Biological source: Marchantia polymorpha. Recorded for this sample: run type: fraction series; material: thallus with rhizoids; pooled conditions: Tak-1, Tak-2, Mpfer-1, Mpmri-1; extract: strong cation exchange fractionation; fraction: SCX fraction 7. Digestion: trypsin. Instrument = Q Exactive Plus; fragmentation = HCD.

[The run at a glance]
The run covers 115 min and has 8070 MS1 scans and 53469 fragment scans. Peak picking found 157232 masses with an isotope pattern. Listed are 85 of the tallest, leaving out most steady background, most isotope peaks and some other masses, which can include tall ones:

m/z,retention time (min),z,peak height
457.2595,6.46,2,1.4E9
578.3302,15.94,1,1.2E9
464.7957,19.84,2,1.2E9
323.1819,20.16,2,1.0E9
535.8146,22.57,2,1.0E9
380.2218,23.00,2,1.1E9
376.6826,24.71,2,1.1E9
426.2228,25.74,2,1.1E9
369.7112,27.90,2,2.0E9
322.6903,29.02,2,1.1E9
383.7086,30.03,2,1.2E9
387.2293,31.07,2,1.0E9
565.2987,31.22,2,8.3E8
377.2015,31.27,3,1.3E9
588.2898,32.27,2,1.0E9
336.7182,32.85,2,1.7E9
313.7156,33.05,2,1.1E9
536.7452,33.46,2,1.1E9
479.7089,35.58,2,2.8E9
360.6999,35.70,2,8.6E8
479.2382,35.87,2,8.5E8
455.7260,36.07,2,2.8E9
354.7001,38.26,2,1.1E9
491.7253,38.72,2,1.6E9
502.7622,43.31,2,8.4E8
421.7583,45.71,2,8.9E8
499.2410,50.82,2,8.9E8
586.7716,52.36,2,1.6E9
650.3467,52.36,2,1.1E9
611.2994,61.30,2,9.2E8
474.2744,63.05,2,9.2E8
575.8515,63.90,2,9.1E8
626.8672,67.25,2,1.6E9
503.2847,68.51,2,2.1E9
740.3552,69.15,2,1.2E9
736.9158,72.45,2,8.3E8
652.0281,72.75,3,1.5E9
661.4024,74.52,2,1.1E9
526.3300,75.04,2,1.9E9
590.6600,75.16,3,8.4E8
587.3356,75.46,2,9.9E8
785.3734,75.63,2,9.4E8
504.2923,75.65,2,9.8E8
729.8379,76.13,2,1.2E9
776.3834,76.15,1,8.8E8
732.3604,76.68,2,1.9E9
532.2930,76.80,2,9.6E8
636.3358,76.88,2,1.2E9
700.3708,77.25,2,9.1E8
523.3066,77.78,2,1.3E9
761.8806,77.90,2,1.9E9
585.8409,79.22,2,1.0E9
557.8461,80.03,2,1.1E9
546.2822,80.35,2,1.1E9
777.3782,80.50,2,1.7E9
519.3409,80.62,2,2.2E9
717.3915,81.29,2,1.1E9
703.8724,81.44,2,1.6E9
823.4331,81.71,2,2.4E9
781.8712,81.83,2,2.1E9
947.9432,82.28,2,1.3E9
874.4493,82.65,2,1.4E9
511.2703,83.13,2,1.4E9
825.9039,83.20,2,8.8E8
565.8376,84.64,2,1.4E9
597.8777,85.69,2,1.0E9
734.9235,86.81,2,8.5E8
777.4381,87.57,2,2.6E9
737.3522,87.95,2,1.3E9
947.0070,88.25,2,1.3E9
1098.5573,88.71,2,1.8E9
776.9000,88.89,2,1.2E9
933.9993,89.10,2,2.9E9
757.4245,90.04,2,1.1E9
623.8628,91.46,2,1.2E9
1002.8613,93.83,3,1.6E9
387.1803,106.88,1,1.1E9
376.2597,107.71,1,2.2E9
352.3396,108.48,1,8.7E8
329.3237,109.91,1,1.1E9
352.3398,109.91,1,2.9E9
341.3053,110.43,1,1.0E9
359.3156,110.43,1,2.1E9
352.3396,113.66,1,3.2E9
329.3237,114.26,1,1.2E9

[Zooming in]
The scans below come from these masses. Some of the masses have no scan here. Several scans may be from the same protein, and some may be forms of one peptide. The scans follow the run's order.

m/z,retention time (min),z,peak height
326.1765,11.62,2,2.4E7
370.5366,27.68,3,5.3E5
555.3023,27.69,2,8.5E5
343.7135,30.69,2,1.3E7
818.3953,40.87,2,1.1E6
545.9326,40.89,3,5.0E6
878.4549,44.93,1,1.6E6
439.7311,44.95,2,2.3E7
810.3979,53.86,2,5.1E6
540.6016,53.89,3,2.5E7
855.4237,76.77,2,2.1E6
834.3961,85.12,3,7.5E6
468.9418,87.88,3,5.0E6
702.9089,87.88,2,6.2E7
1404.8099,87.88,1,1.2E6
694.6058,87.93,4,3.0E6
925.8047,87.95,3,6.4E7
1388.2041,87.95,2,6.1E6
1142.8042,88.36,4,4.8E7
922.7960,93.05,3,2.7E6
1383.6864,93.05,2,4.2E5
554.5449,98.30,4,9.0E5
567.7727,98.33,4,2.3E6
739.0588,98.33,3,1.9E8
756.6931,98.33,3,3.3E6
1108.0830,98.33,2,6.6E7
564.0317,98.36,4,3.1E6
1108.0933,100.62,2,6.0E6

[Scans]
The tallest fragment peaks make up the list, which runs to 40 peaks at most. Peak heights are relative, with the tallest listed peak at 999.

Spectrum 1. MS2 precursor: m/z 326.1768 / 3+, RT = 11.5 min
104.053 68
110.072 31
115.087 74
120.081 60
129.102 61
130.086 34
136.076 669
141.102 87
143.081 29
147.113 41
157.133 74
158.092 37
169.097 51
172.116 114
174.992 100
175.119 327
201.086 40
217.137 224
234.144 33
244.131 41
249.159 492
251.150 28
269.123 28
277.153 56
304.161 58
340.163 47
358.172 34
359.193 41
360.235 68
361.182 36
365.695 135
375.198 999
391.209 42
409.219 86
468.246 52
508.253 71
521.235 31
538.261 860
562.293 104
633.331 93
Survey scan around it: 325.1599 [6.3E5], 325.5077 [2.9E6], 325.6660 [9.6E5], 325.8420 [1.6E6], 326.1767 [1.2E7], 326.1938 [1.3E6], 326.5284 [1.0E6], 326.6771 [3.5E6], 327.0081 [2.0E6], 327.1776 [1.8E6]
ID: MIPASDKGR picked at isotope +2
Confidence: 0.99
Fragment matches: Imm-M 104.053, y1-NH3 158.092, y1 175.119, a2 217.137, y7³⁺ 244.131, y3 360.235, y7²⁺ 365.695, y5 562.293, y6 633.331

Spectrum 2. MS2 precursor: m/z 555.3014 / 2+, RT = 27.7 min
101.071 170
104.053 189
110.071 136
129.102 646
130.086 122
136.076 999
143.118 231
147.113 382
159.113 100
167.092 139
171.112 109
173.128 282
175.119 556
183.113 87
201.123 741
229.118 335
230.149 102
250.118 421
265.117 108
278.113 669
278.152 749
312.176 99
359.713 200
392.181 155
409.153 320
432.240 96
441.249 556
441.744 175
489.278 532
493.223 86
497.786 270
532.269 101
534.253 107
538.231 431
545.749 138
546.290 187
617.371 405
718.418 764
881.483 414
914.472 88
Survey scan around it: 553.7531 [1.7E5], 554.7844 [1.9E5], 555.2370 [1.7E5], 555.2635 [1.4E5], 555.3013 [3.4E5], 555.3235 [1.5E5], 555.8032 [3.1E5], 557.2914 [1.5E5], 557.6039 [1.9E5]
ID: DLYTKSVQR
Confidence: 0.99
Fragment matches: Imm-Q 101.071, Imm-Y 136.076, y1 175.119, a2 201.123, b2 229.118, int TK 230.149, int YT 265.117, y6²⁺ 359.713, b3 392.181, y7-H2O²⁺ 432.240, y7²⁺ 441.249, y4 489.278, b4 493.223, y8²⁺ 497.786, precursor-H2O²⁺ 546.290, y5 617.371, y6 718.418, y7 881.483

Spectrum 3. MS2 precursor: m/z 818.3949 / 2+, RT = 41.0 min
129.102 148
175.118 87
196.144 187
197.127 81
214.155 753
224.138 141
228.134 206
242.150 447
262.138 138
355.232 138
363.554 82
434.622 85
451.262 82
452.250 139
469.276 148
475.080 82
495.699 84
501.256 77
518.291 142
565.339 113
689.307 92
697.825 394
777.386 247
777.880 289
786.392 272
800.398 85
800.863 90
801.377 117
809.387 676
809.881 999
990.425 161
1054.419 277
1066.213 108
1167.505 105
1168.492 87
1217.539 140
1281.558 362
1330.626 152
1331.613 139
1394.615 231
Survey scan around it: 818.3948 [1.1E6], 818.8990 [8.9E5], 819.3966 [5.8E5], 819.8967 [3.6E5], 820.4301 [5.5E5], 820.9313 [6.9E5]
ID: QIINIC(cam)M(ox)NDQKDK
Confidence: 0.99
Fragment matches: y1-H2O 129.102, a2 214.155, b2-H2O 224.138, int IN 228.134, b2 242.150, y2 262.138, b3 355.232, b4-H2O 451.262, b4-NH3 452.250, b4 469.276, y4-NH3 501.256, y4 518.291, b5-NH3 565.339, y11-NH3²⁺ 689.307, y11²⁺ 697.825, precursor-CH4SO²⁺ 786.392, precursor-H2O²⁺ 809.387, precursor-NH3²⁺ 809.881, y8-CH4SO 990.425, y8 1054.419, y9 1167.505, y10 1281.558, y11 1394.615

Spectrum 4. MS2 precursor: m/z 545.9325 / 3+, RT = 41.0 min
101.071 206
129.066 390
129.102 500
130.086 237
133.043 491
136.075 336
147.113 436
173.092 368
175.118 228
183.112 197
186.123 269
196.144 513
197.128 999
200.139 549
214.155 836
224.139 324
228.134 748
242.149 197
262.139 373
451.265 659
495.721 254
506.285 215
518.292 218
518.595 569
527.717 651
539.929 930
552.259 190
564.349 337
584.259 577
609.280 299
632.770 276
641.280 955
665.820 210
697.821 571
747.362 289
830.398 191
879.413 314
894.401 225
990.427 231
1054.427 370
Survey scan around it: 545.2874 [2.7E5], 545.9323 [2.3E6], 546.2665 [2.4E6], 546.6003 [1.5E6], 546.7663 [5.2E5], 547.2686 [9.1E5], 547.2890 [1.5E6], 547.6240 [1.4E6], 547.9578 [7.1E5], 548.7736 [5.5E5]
The same neutral mass as scan 3, at another charge and at about the same time. Shared peaks include scan 3's b2, y2, y4, y8 and y11²⁺.
ID: QIINIC(cam)M(ox)NDQKDK
Confidence: 0.99
Fragment matches: a1 101.071, y1-H2O 129.102, y1-NH3 130.086, Imm-C(cam) 133.043, y1 147.113, int IN-CO 200.139, a2 214.155, b2-H2O 224.139, int IN 228.134, b2 242.149, y2 262.139, b4-H2O 451.265, y8-CH4SO²⁺ 495.721, y4 518.292, y8²⁺ 527.717, precursor-H2O³⁺ 539.929, y9-CH4SO²⁺ 552.259, b5-H2O 564.349, y9²⁺ 584.259, y10-CH4SO²⁺ 609.280, y10-NH3²⁺ 632.770, y10²⁺ 641.280, y11-CH4SO²⁺ 665.820, y11²⁺ 697.821, y6 747.362, y7-CH4SO 830.398, y7 894.401, y8-CH4SO 990.427, y8 1054.427

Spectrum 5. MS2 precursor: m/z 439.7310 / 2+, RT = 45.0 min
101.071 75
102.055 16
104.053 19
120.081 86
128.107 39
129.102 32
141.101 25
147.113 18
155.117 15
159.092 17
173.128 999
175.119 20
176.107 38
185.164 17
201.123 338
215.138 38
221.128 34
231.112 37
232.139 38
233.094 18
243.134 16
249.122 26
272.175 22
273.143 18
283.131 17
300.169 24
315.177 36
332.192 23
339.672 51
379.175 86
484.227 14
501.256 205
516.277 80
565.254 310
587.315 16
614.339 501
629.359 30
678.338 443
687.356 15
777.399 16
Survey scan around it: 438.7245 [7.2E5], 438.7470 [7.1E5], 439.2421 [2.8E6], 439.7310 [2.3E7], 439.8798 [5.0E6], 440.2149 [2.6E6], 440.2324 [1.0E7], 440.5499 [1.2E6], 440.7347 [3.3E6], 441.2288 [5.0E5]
ID: TVIWM(ox)GR
Confidence: 0.99
Fragment matches: Imm-M 104.053, Imm-W 159.092, a2 173.128, y1 175.119, b2 201.123, y2 232.139, int IW-CO 272.175, y4²⁺ 283.131, int IW 300.169, y3-CH4SO 315.177, y5²⁺ 339.672, y3 379.175, y4-CH4SO 501.256, y4 565.254, y5-CH4SO 614.339, y5 678.338, y6 777.399

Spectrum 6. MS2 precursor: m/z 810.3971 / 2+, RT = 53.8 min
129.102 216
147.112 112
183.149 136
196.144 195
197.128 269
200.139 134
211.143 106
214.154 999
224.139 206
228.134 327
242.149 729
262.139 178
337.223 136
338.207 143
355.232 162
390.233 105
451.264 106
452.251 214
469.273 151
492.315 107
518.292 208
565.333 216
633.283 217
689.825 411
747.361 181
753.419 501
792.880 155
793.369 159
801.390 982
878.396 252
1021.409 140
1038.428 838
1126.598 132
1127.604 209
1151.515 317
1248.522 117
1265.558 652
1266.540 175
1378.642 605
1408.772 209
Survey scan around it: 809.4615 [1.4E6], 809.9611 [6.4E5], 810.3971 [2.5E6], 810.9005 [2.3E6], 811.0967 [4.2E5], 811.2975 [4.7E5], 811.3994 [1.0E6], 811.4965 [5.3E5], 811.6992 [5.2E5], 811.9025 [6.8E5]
Relative to scan 3, this peptide measures about 16.00 Da lighter. The peaks in common include scan 3's b2, b3, b4, y2 and y4. Shifted by that mass, divided by the ion's charge: that scan's y8 to 1038.428, y9 to 1151.515, y10 to 1265.558, y11 to 1378.642, y11²⁺ to 689.825.
ID: QIINIC(cam)MNDQKDK
Confidence: 0.99
Fragment matches: y1-H2O 129.102, y1 147.112, int IN-CO 200.139, a2 214.154, b2-H2O 224.139, int IN 228.134, b2 242.149, y2 262.139, b3-H2O 337.223, b3-NH3 338.207, b3 355.232, y3 390.233, b4-H2O 451.264, b4-NH3 452.251, b4 469.273, y4 518.292, b5-NH3 565.333, y10²⁺ 633.283, y11²⁺ 689.825, y6 747.361, precursor-H2O²⁺ 801.390, y7 878.396, y8-NH3 1021.409, y8 1038.428, y9 1151.515, y10-NH3 1248.522, y10 1265.558, y11 1378.642

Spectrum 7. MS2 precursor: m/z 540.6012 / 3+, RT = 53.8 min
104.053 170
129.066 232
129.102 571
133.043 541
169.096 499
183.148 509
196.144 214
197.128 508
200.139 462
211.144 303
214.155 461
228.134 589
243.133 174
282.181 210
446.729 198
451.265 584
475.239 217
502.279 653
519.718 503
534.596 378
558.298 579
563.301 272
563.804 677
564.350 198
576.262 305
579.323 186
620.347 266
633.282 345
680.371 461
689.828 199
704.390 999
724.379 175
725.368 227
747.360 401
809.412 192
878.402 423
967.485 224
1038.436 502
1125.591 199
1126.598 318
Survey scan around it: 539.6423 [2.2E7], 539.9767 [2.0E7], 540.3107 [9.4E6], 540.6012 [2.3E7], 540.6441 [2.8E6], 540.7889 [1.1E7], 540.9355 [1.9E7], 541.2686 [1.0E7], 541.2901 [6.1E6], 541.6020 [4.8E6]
Same neutral mass as scan 6, at another charge and at about the same time. Recurring here: scan 6's y6, y7, y8, y10²⁺ and y11²⁺.
ID: QIINIC(cam)MNDQKDK
Confidence: 0.99
Fragment matches: Imm-M 104.053, y1-H2O 129.102, Imm-C(cam) 133.043, a2 214.155, b4-H2O 451.265, y8²⁺ 519.718, precursor-H2O³⁺ 534.596, b5-H2O 564.350, y9²⁺ 576.262, y10²⁺ 633.282, y11²⁺ 689.828, b6-H2O 724.379, b6-NH3 725.368, y6 747.360, y7 878.402, y8 1038.436

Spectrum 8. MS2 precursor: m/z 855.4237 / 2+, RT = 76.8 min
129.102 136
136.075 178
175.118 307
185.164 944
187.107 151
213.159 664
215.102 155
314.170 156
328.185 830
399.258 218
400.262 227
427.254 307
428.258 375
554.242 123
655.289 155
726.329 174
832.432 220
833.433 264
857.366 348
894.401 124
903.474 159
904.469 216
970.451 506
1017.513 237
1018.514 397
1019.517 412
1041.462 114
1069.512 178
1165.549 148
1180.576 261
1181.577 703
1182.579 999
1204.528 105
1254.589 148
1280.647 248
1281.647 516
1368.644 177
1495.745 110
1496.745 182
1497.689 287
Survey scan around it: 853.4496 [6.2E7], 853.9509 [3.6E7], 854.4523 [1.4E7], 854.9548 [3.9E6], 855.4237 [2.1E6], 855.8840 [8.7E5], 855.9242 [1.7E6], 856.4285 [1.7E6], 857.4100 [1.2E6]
ID: VIENANVIMATYEDK
Confidence: 0.99
Fragment matches: y1-H2O 129.102, Imm-Y 136.075, a2 185.164, b2 213.159, y4 554.242, y5 655.289, y6 726.329, y7 857.366, y8 970.451, y9 1069.512, y10-H2O 1165.549, y11 1254.589, y12 1368.644, y13 1497.689

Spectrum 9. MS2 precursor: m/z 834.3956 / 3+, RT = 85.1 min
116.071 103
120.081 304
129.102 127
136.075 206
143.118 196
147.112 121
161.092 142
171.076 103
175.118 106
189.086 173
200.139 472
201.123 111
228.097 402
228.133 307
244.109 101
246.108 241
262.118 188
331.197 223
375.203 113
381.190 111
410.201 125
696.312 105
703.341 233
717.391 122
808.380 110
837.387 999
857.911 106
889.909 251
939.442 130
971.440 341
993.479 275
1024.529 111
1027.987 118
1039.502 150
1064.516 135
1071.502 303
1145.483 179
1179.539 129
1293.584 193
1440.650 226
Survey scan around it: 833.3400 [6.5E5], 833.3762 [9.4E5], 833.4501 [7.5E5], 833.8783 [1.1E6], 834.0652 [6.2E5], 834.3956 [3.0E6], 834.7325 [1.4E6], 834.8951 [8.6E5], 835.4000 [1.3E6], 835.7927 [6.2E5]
ID: STGISLYYEM(ox)SDLSLKDFTGEK picked at isotope +1
Confidence: 0.90
Fragment matches: Imm-F 120.081, y1-H2O 129.102, Imm-Y 136.075, y1 147.112, a2 161.092, b2-H2O 171.076, b2 189.086, b3-H2O 228.097, b3 246.108, y6 696.312, y14²⁺ 808.380, y15-CH4SO²⁺ 857.911, y15²⁺ 889.909, y16-CH4SO²⁺ 939.442, y16²⁺ 971.440, y9 1024.529, y17²⁺ 1027.987, y18-CH4SO²⁺ 1039.502, y18²⁺ 1071.502

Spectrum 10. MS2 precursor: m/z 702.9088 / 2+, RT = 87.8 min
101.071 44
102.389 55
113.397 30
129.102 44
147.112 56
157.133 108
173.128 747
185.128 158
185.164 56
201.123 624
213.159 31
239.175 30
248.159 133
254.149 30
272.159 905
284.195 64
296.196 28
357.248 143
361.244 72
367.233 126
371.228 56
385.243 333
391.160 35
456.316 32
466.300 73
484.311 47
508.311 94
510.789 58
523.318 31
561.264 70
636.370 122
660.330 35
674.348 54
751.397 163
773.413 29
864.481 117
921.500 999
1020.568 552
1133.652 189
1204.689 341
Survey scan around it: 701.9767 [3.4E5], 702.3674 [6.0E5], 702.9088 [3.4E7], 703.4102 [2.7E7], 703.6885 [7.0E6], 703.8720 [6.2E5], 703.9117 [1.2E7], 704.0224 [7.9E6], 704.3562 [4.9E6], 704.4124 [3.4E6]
ID: TVALVGLDQFITK
Confidence: 0.99
Fragment matches: Imm-Q 101.071, y1-H2O 129.102, y1 147.112, int AL-CO 157.133, a2 173.128, int AL 185.128, int LV-CO 185.164, b2 201.123, int LV 213.159, y2 248.159, b3-H2O 254.149, b3 272.159, int VAL 284.195, a4 357.248, y3 361.244, b4-H2O 367.233, b4 385.243, int DQF 391.160, a5 456.316, b5-H2O 466.300, b5 484.311, y4 508.311, y9²⁺ 510.789, b6-H2O 523.318, y5 636.370, y6 751.397, y7 864.481, y8 921.500, y9 1020.568, y10 1133.652, y11 1204.689

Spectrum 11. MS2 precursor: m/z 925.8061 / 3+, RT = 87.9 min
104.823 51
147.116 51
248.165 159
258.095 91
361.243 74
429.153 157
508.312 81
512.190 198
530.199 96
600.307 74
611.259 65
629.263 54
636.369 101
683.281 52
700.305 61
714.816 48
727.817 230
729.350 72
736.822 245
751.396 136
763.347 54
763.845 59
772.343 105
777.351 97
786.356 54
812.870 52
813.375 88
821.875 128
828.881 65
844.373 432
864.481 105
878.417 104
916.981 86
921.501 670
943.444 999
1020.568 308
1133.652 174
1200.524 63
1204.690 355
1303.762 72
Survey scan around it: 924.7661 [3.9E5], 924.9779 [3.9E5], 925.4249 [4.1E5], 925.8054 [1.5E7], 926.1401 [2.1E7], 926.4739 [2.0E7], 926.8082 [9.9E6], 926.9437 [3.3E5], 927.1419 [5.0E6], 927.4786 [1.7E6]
Relative to scan 10, the neutral mass is about 1370.59 Da heavier. Shared peaks include scan 10's y4, y5, y6, y7, y8, y9, y10 and y11.
ID: RQESVEDVPC(cam)GNTVALVGLDQFITK
Confidence: 0.99
Fragment matches: y3 361.243, int PC(cam)GN 429.153, y4 508.312, int PC(cam)GNT 530.199, b5 600.307, y5 636.369, b13-H2O²⁺ 727.817, b6 729.350, b13²⁺ 736.822, y6 751.396, b14-H2O²⁺ 777.351, b14²⁺ 786.356, b15-H2O²⁺ 812.870, b15-H2O²⁺ isotope 813.375, b15²⁺ 821.875, b7 844.373, y7 864.481, b16²⁺ 878.417, y17²⁺ 916.981, y8 921.501, b8 943.444, y9 1020.568, y10 1133.652, b10 1200.524, y11 1204.690, y12 1303.762

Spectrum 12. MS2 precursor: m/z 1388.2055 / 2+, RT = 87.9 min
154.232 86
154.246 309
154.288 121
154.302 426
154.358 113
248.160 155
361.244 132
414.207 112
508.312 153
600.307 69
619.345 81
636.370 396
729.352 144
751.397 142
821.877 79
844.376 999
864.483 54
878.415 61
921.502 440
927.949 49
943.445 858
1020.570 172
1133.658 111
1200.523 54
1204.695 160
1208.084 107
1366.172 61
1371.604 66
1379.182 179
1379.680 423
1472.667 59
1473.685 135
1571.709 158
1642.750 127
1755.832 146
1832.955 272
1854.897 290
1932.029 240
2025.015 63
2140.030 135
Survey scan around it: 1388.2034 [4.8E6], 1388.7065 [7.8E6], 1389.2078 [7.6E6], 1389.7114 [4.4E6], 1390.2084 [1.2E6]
Same neutral mass as scan 11, in a different charge state and at about the same time. Recurring here: that scan's y4, y5, y6, y7, y8, y9, y10 and y11.
ID: RQESVEDVPC(cam)GNTVALVGLDQFITK
Confidence: 0.99
Fragment matches: y2 248.160, y3 361.244, b3 414.207, y4 508.312, b5 600.307, y5-NH3 619.345, y5 636.370, b6 729.352, y6 751.397, b15²⁺ 821.877, b7 844.376, y7 864.483, b16²⁺ 878.415, y8 921.502, b17²⁺ 927.949, b8 943.445, y9 1020.570, y10 1133.658, b10 1200.523, y11 1204.695, b22²⁺ 1208.084, b12 1371.604, precursor-NH3²⁺ 1379.680, b14 1571.709, b15 1642.750, b16 1755.832, y17 1832.955, b17 1854.897, y18 1932.029, b19 2025.015, b20 2140.030

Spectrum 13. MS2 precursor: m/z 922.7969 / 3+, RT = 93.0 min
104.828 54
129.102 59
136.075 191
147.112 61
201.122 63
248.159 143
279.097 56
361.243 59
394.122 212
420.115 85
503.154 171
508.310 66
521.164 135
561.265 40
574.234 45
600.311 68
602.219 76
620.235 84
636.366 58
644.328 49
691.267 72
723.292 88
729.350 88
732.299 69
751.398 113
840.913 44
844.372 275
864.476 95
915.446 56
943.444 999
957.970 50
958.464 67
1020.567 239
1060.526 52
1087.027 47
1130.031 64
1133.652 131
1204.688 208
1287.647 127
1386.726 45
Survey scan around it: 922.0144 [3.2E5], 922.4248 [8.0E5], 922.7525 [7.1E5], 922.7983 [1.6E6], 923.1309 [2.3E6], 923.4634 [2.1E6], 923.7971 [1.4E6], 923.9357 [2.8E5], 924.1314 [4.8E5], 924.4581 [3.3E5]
Relative to scan 12, this peptide measures about 9.03 Da lighter. Shared peaks include scan 12's y3, y4, y5, y6, y7, y9, y10 and y11.
ID: RQESVEDVPC(triox)GNTVALVGLDQFITK
Confidence: 0.85
Could also be: none of these, 0.15
Fragment matches: y1-H2O 129.102, y1 147.112, int TV 201.122, y2 248.159, y3 361.243, int PC(triox)GN 420.115, y4 508.310, int PC(triox)GNT 521.164, b5 600.311, int PC(triox)GNTV 620.235, y5 636.366, b13-H2O²⁺ 723.292, b6 729.350, b13²⁺ 732.299, y6 751.398, b7 844.372, y7 864.476, a8 915.446, b8 943.444, y9 1020.567, b21²⁺ 1130.031, y10 1133.652, y11 1204.688

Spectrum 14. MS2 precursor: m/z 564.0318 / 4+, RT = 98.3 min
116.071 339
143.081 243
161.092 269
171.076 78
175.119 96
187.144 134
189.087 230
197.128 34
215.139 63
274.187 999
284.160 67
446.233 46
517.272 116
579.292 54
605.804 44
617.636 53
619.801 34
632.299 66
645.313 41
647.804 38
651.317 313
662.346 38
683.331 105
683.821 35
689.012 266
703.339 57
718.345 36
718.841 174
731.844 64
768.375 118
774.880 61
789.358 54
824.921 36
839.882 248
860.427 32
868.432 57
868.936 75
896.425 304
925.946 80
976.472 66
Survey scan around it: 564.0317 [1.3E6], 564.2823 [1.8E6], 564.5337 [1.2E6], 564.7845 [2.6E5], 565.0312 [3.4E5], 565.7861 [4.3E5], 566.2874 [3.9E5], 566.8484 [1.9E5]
ID: none found

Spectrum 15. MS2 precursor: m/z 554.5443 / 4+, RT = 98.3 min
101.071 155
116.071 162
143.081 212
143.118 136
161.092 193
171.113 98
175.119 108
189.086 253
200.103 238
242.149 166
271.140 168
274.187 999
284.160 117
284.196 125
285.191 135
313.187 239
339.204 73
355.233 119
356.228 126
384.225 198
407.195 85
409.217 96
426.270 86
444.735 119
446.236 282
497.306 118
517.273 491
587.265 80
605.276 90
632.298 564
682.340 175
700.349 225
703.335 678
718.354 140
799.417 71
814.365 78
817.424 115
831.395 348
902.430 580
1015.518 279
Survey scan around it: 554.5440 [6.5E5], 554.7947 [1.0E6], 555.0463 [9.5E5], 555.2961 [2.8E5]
ID: STLTDSLVAAAGIIAQADAGDVR
Confidence: 0.99
Fragment matches: Imm-Q 101.071, int AA 143.081, int VA-CO 143.118, a2 161.092, int VA 171.113, y1 175.119, b2 189.086, int AQ 200.103, int VAA 242.149, int AQA 271.140, y2 274.187, b3-H2O 284.160, int LVA 284.196, int IAQ 313.187, int LVAA 355.233, int IAQA 384.225, y8-H2O²⁺ 407.195, int IIAQ 426.270, y4 446.236, y5 517.273, b6-H2O 587.265, b6 605.276, y6 632.298, b7-H2O 700.349, y7 703.335, b7 718.354, b8-H2O 799.417, y8-NH3 814.365, b8 817.424, y8 831.395, y9 902.430, y10 1015.518

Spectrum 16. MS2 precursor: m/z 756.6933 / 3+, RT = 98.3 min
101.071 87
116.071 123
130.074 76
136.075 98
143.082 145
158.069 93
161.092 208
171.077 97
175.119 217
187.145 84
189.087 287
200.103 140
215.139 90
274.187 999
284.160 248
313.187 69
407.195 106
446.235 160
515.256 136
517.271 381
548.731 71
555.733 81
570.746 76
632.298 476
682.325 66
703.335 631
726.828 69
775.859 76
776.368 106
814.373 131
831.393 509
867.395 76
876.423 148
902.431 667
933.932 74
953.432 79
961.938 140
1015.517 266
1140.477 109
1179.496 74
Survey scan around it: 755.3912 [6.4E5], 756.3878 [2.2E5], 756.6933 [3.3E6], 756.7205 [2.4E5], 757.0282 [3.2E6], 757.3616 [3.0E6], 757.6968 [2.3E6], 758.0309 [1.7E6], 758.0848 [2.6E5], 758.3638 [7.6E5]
Against scan 15, this peptide measures about 52.91 Da heavier. Recurring here: that scan's y2, y4, y5, y6, y7, y8, y9 and y10.
ID: STLTDSLVAAAGIIAQADAGDVR, carrying an iron(III) ion in place of three protons (+52.911 Da) at an undetermined site
Confidence: 0.90
Fragment matches: Imm-Q 101.071, int AA 143.082, a2 161.092, b2-H2O 171.077, y1 175.119, int TL-CO 187.145, b2 189.087, int AQ 200.103, int TL 215.139, y2 274.187, b3-H2O 284.160, int IAQ 313.187, y8-H2O²⁺ 407.195, y4 446.235, y5 517.271, y6 632.298, y7 703.335, y8-NH3 814.373, y8 831.393, y9 902.431, y10 1015.517, b12 1140.477

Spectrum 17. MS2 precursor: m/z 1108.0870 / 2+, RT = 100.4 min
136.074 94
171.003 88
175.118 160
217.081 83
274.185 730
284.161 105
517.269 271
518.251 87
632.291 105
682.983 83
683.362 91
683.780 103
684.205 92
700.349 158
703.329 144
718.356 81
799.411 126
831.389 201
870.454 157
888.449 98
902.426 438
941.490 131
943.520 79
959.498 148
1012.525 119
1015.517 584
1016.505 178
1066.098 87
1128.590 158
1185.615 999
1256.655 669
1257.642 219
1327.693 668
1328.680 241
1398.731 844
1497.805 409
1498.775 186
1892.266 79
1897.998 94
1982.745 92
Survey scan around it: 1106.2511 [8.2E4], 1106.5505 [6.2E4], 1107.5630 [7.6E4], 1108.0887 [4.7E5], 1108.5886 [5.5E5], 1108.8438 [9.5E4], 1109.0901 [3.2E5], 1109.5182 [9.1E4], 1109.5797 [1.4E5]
Same neutral mass as scan 15, at another charge, but 2 min later. Recurring here: scan 15's y1, y2, y5, y6, y7, y8, y9 and y10.
ID: STLTDSLVAAAGIIAQADAGDVR
Confidence: 0.99
Fragment matches: y1 175.118, int TD 217.081, y2 274.185, b3-H2O 284.161, y5 517.269, b5 518.251, y6 632.291, b7-H2O 700.349, y7 703.329, b7 718.356, b8-H2O 799.411, y8 831.389, b9-H2O 870.454, b9 888.449, y9 902.426, b10-H2O 941.490, b10 959.498, b11-H2O 1012.525, y10 1015.517, y11 1128.590, y12 1185.615, y13 1256.655, y14 1327.693, y15 1398.731, y16 1497.805

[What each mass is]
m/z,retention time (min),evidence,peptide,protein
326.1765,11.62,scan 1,MIPASDKGR picked at isotope +2,Tr-type G domain-containing protein (A0A176VGF7)
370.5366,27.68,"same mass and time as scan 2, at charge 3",DLYTKSVQR,Tr-type G domain-containing protein (A0A176VGF7)
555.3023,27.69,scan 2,DLYTKSVQR,Tr-type G domain-containing protein (A0A176VGF7)
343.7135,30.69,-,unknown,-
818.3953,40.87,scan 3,QIINIC(cam)M(ox)NDQKDK,Tr-type G domain-containing protein (A0A176VGF7)
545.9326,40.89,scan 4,QIINIC(cam)M(ox)NDQKDK,Tr-type G domain-containing protein (A0A176VGF7)
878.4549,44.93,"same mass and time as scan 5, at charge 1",TVIWM(ox)GR,Tr-type G domain-containing protein (A0A176VGF7)
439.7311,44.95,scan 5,TVIWM(ox)GR,Tr-type G domain-containing protein (A0A176VGF7)
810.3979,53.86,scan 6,QIINIC(cam)MNDQKDK,Tr-type G domain-containing protein (A0A176VGF7)
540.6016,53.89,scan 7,QIINIC(cam)MNDQKDK,Tr-type G domain-containing protein (A0A176VGF7)
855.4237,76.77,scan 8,VIENANVIMATYEDK,Tr-type G domain-containing protein (A0A176VGF7)
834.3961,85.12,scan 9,STGISLYYEM(ox)SDLSLKDFTGEK picked at isotope +1,Tr-type G domain-containing protein (A0A176VGF7)
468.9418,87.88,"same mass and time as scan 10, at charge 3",TVALVGLDQFITK,Tr-type G domain-containing protein (A0A176VGF7)
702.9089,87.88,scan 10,TVALVGLDQFITK,Tr-type G domain-containing protein (A0A176VGF7)
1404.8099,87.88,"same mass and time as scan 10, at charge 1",TVALVGLDQFITK,Tr-type G domain-containing protein (A0A176VGF7)
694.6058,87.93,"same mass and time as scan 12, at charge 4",RQESVEDVPC(cam)GNTVALVGLDQFITK,Tr-type G domain-containing protein (A0A176VGF7)
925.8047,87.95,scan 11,RQESVEDVPC(cam)GNTVALVGLDQFITK,Tr-type G domain-containing protein (A0A176VGF7)
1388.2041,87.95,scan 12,RQESVEDVPC(cam)GNTVALVGLDQFITK,Tr-type G domain-containing protein (A0A176VGF7)
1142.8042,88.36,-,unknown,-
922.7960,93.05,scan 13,RQESVEDVPC(triox)GNTVALVGLDQFITK,Tr-type G domain-containing protein (A0A176VGF7)
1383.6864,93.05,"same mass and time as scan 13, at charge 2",RQESVEDVPC(triox)GNTVALVGLDQFITK,Tr-type G domain-containing protein (A0A176VGF7)
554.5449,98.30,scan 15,STLTDSLVAAAGIIAQADAGDVR,Tr-type G domain-containing protein (A0A176VGF7)
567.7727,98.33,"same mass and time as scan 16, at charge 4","STLTDSLVAAAGIIAQADAGDVR and an iron(III) ion in place of three protons (+52.911 Da), position not fixed by the fragments",Tr-type G domain-containing protein (A0A176VGF7)
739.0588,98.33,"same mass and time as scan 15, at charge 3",STLTDSLVAAAGIIAQADAGDVR,Tr-type G domain-containing protein (A0A176VGF7)
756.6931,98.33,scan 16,"STLTDSLVAAAGIIAQADAGDVR and an iron(III) ion in place of three protons (+52.911 Da), position not fixed by the fragments",Tr-type G domain-containing protein (A0A176VGF7)
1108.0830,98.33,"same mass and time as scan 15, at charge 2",STLTDSLVAAAGIIAQADAGDVR,Tr-type G domain-containing protein (A0A176VGF7)
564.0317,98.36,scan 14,unknown,-
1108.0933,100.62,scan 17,STLTDSLVAAAGIIAQADAGDVR,Tr-type G domain-containing protein (A0A176VGF7)

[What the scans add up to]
- Scans 1, 2, 3, 4, 5, 6, 7, 8, 9, 10, 11, 12, 13, 15, 16 and 17: 9 peptides of Tr-type G domain-containing protein (AXG93_1040s1360, A0A176VGF7). These scans cover residues 33-55, 72-93, 181-195, 281-293, 383-391 and 423-463 of its 843 residues.